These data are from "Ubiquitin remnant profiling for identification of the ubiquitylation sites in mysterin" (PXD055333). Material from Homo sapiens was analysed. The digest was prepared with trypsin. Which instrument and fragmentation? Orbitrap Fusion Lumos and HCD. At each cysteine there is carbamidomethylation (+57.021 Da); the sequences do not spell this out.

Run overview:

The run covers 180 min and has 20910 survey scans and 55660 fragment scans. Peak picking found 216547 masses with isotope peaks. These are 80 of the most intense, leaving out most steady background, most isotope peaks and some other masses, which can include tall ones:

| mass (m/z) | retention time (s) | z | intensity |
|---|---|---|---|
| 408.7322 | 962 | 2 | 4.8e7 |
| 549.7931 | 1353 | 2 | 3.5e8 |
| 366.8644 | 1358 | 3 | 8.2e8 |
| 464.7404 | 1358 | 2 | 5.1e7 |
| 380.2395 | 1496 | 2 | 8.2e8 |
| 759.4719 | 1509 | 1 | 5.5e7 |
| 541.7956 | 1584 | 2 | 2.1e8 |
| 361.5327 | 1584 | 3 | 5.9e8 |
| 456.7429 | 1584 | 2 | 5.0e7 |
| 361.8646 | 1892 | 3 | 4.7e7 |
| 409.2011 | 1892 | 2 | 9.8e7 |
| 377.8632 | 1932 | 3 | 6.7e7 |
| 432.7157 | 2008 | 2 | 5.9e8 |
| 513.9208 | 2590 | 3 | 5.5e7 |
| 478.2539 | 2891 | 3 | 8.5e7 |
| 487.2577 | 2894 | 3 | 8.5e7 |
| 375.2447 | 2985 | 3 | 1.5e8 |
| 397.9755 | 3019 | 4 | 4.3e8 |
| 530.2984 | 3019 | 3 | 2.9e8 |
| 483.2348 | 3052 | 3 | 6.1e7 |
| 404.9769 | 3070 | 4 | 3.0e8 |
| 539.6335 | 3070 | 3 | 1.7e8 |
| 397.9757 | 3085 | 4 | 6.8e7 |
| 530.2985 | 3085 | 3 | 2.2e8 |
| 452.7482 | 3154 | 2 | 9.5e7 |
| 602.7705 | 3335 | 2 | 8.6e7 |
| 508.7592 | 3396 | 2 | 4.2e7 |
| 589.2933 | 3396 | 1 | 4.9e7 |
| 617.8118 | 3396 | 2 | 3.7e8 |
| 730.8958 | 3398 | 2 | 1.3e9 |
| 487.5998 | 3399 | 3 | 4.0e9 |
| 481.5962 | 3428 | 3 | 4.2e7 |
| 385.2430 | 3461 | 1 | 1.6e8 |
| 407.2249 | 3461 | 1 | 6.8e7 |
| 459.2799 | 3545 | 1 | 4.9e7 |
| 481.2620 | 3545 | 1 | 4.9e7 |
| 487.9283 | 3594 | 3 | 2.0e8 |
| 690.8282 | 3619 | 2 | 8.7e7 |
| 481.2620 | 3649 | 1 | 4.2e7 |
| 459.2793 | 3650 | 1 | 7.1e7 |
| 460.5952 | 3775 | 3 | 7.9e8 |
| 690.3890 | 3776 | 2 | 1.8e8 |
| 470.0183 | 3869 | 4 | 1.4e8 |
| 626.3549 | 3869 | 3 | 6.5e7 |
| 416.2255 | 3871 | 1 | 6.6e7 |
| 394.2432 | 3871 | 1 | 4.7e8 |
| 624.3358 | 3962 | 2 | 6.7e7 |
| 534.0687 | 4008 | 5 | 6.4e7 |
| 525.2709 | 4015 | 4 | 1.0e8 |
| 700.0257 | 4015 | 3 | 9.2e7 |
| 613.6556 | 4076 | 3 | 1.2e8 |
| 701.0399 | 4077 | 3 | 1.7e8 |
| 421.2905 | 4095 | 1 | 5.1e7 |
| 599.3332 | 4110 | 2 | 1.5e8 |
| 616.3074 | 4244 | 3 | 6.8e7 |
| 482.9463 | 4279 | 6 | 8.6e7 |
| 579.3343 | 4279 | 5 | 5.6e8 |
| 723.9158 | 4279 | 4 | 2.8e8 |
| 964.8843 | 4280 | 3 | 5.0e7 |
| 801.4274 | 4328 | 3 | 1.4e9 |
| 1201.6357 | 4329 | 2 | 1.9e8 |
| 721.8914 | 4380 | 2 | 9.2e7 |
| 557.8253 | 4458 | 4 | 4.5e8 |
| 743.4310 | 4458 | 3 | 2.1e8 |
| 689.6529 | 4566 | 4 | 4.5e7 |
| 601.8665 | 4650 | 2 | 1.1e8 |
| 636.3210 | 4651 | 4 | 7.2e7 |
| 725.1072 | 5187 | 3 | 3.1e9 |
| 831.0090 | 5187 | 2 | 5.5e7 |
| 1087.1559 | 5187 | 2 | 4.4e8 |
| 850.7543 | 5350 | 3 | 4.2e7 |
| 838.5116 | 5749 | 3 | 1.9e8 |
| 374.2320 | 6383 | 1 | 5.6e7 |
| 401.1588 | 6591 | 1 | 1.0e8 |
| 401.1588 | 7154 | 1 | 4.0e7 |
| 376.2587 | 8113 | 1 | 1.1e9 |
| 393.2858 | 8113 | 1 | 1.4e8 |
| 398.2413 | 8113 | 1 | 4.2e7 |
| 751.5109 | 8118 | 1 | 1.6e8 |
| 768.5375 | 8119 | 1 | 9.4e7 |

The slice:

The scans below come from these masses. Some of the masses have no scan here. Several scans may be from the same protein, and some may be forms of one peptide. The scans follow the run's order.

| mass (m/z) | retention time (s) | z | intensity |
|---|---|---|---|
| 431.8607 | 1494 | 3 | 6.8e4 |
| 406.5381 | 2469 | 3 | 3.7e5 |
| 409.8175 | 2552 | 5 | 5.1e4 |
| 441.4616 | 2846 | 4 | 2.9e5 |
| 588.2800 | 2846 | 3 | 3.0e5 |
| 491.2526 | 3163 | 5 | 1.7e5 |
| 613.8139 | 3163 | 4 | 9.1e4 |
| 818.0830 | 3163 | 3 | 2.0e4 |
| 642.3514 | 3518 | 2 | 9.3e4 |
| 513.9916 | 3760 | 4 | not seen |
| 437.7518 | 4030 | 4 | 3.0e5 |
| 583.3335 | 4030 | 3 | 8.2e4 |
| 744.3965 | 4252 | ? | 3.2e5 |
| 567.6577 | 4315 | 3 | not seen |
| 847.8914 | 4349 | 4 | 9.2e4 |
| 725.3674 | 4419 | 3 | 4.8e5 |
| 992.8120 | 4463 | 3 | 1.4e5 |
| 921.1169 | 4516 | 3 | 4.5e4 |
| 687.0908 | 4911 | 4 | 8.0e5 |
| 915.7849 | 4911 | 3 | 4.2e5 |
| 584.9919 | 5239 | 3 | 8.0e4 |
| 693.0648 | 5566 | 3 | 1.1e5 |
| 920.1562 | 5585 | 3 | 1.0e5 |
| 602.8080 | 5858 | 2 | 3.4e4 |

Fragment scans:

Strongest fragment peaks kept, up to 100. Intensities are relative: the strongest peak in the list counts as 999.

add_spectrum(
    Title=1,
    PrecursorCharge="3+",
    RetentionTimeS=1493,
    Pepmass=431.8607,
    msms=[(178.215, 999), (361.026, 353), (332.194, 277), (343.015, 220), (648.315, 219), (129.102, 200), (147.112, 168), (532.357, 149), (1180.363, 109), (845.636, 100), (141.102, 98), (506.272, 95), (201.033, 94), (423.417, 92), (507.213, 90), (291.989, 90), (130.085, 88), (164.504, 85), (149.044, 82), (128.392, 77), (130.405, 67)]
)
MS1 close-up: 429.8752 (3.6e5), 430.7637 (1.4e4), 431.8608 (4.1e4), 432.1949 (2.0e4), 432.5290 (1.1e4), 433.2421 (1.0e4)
Assignment: CGEGK(+114.04)GCVGGAK 90%
Assigned peaks:
y1-H2O	129.102
y1-NH3	130.085
y1	147.112
y4	332.194
y7	648.315

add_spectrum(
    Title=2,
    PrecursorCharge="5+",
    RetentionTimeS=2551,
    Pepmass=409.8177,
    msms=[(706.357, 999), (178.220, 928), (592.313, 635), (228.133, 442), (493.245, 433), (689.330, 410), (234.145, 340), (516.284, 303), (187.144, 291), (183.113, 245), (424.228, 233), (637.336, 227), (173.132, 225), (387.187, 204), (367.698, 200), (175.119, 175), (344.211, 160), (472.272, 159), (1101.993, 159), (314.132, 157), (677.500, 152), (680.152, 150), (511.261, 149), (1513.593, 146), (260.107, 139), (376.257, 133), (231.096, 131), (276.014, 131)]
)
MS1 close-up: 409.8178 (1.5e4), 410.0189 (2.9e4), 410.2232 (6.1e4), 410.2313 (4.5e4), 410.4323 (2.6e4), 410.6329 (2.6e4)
Assignment: no peptide assigned

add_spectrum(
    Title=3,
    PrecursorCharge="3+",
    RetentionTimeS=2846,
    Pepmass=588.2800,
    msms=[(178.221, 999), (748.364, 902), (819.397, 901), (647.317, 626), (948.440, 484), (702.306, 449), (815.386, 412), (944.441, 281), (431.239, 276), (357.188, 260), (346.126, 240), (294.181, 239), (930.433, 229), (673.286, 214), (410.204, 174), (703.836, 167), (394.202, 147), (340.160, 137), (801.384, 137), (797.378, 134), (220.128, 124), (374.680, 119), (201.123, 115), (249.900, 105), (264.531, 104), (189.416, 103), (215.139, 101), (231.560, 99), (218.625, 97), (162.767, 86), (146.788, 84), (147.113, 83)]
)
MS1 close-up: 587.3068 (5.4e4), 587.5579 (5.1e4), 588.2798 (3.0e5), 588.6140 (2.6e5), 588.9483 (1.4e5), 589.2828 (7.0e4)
Assignment: NK(+114.04)TEDLEATSEHFK 99%
Assigned peaks:
y1	147.113
y2	294.181
b2-NH3	340.160
int TED	346.126
b2	357.188
y6(2+)	374.680
y7(2+)	410.204
y3	431.239
y5	647.317
b5	702.306
y12(2+)	703.836
y6	748.364
b6-H2O	797.378
y7-H2O	801.384
b6	815.386
y7	819.397
y8-H2O	930.433
b7	944.441
y8	948.440

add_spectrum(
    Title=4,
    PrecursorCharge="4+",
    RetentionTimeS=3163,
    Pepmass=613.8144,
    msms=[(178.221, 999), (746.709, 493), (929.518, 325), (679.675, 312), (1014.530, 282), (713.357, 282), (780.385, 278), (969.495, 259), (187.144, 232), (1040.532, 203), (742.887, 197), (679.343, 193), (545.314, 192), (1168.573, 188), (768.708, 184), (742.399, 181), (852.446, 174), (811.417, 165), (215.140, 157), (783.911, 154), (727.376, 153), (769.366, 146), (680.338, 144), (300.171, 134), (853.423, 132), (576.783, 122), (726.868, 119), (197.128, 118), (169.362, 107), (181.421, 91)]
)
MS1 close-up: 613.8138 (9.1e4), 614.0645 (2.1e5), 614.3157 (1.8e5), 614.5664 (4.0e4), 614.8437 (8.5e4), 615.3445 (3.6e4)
Assignment: ITTTFGEHLNAVQASAEHQK(+114.04)R 90%
Assigned peaks:
a2	187.144
b2-H2O	197.128
b2	215.140
y3	545.314
b19(3+)	679.343
b19(3+) M+1	679.675
y12(2+)	726.868
y12(2+) M+1	727.376
y19(3+)	746.709
y20(3+)	780.385
y5	811.417
y7	969.495
y8	1040.532
y9	1168.573

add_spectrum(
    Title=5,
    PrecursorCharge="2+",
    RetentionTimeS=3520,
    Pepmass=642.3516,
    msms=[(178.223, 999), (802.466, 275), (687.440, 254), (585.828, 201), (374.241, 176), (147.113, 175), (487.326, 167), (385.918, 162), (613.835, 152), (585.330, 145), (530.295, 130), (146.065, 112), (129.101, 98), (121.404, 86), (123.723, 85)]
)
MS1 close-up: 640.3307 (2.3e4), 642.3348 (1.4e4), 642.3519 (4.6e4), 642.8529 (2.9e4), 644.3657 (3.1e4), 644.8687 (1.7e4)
Assignment: (-17.03)-QQK(+114.04)DSLINLK 99%
Assigned peaks:
y1-H2O	129.101
y1	147.113
y3	374.241
y4	487.326
y6	687.440
y7	802.466

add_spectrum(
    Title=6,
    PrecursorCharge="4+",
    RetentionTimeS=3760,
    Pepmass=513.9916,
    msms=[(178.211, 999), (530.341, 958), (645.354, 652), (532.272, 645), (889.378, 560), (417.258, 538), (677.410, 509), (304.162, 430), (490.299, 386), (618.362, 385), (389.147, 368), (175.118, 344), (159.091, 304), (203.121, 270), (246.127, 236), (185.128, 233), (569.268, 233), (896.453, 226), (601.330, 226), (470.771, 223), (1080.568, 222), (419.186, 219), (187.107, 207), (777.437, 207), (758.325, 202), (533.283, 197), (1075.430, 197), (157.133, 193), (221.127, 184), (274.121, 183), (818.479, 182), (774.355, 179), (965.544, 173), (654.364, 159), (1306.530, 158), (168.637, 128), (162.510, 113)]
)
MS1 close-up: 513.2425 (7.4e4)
Assignment: MVREEEDWDDAFIK(+114.04)R 90%
Assigned peaks:
W immonium	159.091
y1	175.118
a2	203.121
y2	417.258
y3	530.341
y4	677.410
b6	774.355
b7	889.378

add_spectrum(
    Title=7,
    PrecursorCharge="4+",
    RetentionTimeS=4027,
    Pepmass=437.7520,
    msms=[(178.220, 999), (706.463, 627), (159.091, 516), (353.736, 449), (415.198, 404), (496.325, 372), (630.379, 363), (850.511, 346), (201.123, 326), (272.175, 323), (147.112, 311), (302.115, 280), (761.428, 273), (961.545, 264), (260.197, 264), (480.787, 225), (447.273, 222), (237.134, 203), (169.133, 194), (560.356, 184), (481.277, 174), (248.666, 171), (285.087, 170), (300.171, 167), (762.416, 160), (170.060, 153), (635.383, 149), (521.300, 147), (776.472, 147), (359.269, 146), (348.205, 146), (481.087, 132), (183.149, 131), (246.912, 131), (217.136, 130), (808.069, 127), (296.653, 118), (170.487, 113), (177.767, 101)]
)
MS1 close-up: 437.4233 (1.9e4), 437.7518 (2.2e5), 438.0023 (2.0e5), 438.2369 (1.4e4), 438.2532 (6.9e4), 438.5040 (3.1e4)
Assignment: IWDLK(+114.04)QGSPIHVLK 99%
Assigned peaks:
y1	147.112
W immonium	159.091
int HV	237.134
y4(2+)	248.666
y2	260.197
a2	272.175
b2	300.171
int WD	302.115
int PIH	348.205
y6(2+)	353.736
y3	359.269
b3	415.198
int PIHV	447.273
y9-H2O(2+)	480.787
y9-NH3(2+)	481.277
y4	496.325
int PIHVL	560.356
y6	706.463
y7-NH3	776.472
y8	850.511
y9-NH3	961.545

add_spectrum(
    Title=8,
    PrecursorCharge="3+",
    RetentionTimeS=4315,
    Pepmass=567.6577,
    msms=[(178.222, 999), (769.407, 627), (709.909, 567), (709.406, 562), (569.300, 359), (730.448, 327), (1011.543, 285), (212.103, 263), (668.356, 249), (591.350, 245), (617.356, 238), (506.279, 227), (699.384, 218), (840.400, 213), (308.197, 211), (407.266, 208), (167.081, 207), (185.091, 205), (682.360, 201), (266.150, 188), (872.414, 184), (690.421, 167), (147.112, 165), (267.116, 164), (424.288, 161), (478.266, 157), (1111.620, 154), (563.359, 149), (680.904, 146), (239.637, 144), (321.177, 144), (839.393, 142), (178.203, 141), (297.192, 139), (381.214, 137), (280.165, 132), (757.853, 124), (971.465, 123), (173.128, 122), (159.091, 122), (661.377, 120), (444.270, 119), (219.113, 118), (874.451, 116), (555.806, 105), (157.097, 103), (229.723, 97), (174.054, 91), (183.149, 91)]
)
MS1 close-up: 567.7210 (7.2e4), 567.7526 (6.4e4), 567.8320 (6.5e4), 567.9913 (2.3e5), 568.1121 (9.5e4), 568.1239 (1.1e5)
Assignment: PSVPPLVK(+114.04)TSLFSSK 99%
Assigned peaks:
y1	147.112
a2	157.097
b2-H2O	167.081
b2	185.091
b3-H2O	266.150
int PPL	308.197
y3	321.177
b4	381.214
int VPPL	407.266
b5	478.266
y8(2+)	506.279
y9(2+)	555.806
b6	591.350
b11(2+)	617.356
y6	668.356
b7	690.421
y12(2+)	709.406
y12(2+) M+1	709.909
y7	769.407
y8	1011.543

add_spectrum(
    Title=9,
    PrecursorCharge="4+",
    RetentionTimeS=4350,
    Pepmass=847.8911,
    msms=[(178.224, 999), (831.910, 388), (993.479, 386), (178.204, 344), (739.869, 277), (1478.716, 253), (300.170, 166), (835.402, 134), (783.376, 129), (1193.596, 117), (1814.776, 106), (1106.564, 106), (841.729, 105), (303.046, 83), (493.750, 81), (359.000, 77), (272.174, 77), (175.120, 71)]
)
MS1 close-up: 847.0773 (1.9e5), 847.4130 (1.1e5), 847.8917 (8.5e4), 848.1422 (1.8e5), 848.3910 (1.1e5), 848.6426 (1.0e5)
Assignment: LWTSASDQQMTEFSNPSPSTSISAEGK(+114.04)TMR 90%
Assigned peaks:
y1	175.120
a2	272.174
b2	300.170
y13(2+)	739.869
y14(2+)	783.376
y15(2+)	831.910
y6	835.402
y8	993.479
y9	1106.564
y10	1193.596
y13	1478.716

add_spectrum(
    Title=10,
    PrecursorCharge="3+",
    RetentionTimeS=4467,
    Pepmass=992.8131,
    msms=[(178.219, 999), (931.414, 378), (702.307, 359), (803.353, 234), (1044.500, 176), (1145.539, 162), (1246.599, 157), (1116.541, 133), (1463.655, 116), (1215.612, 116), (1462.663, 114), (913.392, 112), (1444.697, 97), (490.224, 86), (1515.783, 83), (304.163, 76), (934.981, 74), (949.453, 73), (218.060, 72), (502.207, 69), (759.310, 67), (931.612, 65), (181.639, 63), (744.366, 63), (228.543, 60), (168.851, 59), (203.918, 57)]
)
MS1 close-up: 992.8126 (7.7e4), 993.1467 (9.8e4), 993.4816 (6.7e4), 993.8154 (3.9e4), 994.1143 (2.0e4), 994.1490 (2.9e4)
Assignment: GCVGGAK(+114.04)SATIVADLSETTIQTPDGEER 90%
Assigned peaks:
b2	218.060
y2	304.163
y4	490.224
b6	502.207
y6	702.307
y7	803.353
y8-H2O	913.392
y8	931.414
y9	1044.500
b11	1116.541
y10	1145.539
b12	1215.612
y11	1246.599
y13	1462.663
y13 M+1	1463.655

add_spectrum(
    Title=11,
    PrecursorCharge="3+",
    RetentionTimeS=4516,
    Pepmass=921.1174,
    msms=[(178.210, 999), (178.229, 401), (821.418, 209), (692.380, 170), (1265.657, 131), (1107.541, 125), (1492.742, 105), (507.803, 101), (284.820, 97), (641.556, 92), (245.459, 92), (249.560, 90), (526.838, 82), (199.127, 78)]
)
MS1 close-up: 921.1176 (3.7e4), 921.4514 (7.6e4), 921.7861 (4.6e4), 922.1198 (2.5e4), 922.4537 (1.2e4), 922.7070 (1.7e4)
Assignment: EAFSLFDKDGDGTITTK(+114.04)ELGTVM(+15.99)R 60%; or something else 40%
Assigned peaks:
y6	692.380
y7	821.418
y19(2+)	1107.541
y10	1265.657

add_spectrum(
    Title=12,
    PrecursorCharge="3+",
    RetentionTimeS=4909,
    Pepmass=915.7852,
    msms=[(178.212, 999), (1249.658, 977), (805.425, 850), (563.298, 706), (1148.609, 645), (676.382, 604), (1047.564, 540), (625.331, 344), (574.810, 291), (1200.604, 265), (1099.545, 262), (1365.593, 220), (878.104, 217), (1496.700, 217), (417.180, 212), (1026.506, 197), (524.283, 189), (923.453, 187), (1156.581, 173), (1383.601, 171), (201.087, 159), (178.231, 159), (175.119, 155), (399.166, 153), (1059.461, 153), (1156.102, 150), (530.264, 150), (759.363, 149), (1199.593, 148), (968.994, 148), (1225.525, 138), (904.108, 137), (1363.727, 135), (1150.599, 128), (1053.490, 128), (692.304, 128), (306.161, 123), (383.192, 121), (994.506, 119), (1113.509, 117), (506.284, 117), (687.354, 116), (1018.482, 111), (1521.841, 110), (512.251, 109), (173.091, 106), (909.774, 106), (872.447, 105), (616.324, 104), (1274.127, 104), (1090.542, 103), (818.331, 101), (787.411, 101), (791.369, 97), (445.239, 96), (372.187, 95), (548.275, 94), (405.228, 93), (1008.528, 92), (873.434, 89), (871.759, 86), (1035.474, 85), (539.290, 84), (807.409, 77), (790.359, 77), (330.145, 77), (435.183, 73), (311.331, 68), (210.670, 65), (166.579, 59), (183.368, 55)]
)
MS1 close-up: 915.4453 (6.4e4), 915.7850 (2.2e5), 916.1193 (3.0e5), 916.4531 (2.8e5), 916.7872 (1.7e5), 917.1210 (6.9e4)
Assignment: EAFSLFDKDGDGTITTK(+114.04)ELGTVMR 99%
Assigned peaks:
a2	173.091
y1	175.119
b2	201.087
y2	306.161
b3-H2O	330.145
int K(+114.04)E	372.187
y3	405.228
b4-H2O	417.180
b4	435.183
int TTK(+114.04)	445.239
y4	506.284
y8(2+)	524.283
b5-H2O	530.264
b5	548.275
y5	563.298
y9(2+)	574.810
y10-H2O(2+)	616.324
y10(2+)	625.331
y6	676.382
b13(2+)	692.304
y7-H2O	787.411
b15-H2O(2+)	790.359
y7	805.425
prec-H2O(3+)	909.774
b18(2+)	1035.474
y8	1047.564
b9	1053.490
y19-H2O(2+)	1090.542
y19(2+)	1099.545
y9	1148.609
y20(2+)	1156.102
y21(2+)	1199.593
b11	1225.525
y10	1249.658
b13-H2O	1365.593
b13	1383.601
b14	1496.700

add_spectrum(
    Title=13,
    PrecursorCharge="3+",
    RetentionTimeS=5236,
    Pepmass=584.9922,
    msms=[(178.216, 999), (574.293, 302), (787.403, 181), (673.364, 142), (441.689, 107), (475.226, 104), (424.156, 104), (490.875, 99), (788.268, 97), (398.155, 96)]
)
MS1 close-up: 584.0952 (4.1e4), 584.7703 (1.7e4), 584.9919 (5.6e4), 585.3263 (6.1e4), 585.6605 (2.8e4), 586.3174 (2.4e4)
Assignment: TPDLK(+114.04)ALLNVVDNAR 90%
Assigned peaks:
y4	475.226
y5	574.293
y6	673.364
y7	787.403

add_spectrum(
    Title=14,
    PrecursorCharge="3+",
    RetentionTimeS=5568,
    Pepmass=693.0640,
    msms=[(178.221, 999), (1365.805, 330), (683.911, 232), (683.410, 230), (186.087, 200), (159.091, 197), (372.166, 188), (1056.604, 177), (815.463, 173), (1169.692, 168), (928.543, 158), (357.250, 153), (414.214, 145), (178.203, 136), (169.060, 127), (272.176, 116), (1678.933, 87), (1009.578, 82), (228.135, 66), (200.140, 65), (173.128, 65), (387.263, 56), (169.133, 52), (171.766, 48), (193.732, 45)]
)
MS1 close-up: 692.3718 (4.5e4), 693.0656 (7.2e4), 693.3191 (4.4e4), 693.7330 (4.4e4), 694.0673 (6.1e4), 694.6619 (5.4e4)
Assignment: GQWINLPVLQLTK(+114.04)DPLK 99%
Assigned peaks:
W immonium	159.091
b2-NH3	169.060
b2	186.087
int IN-CO	200.140
int IN	228.135
y3	357.250
b3	372.166
int WIN	414.214
y11(2+)	683.410
y11(2+) M+1	683.911
y6	815.463
y7	928.543
y8	1056.604
y9	1169.692
y11	1365.805

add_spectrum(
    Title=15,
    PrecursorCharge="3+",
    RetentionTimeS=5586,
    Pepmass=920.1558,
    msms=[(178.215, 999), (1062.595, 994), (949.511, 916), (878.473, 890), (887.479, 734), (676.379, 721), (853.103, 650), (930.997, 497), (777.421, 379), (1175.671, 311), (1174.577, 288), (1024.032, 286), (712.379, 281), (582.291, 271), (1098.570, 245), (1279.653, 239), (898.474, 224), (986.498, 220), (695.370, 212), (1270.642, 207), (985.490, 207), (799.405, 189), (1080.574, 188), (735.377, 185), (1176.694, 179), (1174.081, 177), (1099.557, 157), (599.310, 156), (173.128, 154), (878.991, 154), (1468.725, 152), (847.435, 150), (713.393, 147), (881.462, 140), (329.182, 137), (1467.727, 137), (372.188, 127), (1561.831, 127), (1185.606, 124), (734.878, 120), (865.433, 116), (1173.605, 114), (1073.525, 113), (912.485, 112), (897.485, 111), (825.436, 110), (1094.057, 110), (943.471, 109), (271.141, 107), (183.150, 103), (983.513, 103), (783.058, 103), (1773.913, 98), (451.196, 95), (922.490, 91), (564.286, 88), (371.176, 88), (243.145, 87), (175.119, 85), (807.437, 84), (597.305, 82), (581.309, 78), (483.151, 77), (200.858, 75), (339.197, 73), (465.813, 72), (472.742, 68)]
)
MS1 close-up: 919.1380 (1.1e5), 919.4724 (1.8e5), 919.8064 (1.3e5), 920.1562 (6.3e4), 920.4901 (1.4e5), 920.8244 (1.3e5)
Assignment: GGGVTNLLWSPDGSK(+114.04)ILATTPSAVFR 99%
Assigned peaks:
y1	175.119
a4	243.145
b4	271.141
int TNL	329.182
b5	372.188
b7-H2O	581.309
b7-NH3	582.291
b7	599.310
y6	676.379
b8-NH3	695.370
y7	777.421
y8	878.473
b9-NH3	881.462
y16(2+)	887.479
b9	898.474
y17-NH3(2+)	922.490
y17(2+)	930.997
y9	949.511
y18(2+)	1024.032
y10	1062.595
y19(2+)	1080.574
y11	1175.671

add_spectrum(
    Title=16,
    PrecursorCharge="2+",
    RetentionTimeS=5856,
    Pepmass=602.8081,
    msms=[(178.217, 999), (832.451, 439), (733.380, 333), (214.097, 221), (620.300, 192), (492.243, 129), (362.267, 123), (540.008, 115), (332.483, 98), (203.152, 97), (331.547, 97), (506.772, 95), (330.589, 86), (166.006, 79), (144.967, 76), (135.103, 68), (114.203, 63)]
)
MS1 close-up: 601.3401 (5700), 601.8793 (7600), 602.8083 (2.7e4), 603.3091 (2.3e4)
Assignment: WWVLGAWMR 99%
Assigned peaks:
y3	492.243
y5	620.300
y6	733.380
y7	832.451

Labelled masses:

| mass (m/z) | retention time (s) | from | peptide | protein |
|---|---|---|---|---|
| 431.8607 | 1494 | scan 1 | CGEGK(+114.04)GCVGGAK | AAAS |
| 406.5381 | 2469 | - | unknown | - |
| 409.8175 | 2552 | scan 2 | unknown | - |
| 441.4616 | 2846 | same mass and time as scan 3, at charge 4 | NK(+114.04)TEDLEATSEHFK | VAMP8 |
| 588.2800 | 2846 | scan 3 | NK(+114.04)TEDLEATSEHFK | VAMP8 |
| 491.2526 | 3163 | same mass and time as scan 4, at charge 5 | ITTTFGEHLNAVQASAEHQK(+114.04)R | NDC1 |
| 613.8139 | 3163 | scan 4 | ITTTFGEHLNAVQASAEHQK(+114.04)R | NDC1 |
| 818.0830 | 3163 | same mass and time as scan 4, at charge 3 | ITTTFGEHLNAVQASAEHQK(+114.04)R | NDC1 |
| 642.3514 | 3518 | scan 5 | (-17.03)-QQK(+114.04)DSLINLK | CISD2 |
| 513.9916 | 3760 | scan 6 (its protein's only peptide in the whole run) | MVREEEDWDDAFIK(+114.04)R | ZCCHC12 (rests on one peptide) |
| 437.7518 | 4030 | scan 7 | IWDLK(+114.04)QGSPIHVLK | AAMP |
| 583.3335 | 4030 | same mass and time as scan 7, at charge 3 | IWDLK(+114.04)QGSPIHVLK | AAMP |
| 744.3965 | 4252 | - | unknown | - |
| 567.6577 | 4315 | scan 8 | PSVPPLVK(+114.04)TSLFSSK | NDC1 |
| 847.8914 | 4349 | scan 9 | LWTSASDQQMTEFSNPSPSTSISAEGK(+114.04)TMR | NDC1 |
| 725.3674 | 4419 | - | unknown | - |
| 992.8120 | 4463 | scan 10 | GCVGGAK(+114.04)SATIVADLSETTIQTPDGEER | AAAS |
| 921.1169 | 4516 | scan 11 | EAFSLFDKDGDGTITTK(+114.04)ELGTVM(+15.99)R (uncertain) | CALM1, if the peptide is right |
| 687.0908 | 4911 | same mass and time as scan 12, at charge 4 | EAFSLFDKDGDGTITTK(+114.04)ELGTVMR | CALM1 |
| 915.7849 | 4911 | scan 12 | EAFSLFDKDGDGTITTK(+114.04)ELGTVMR | CALM1 |
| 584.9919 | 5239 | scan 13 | TPDLK(+114.04)ALLNVVDNAR | PLD3 |
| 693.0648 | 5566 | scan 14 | GQWINLPVLQLTK(+114.04)DPLK | AAAS |
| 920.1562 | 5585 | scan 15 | GGGVTNLLWSPDGSK(+114.04)ILATTPSAVFR | AAAS |
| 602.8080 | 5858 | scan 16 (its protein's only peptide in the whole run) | WWVLGAWMR | TIMM29 (rests on one peptide) |

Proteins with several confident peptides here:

- Scans 1, 10, 14 and 15: 4 peptides of Aladin (AAAS, Q9NRG9). These scans cover residues 40-56, 287-312 and 362-394 of its 546 residues.
- Scans 4, 8 and 9: 3 peptides of Nucleoporin NDC1 (NDC1, Q9BTX1). These scans cover residues 423-437, 484-513 and 645-665 of its 674 residues.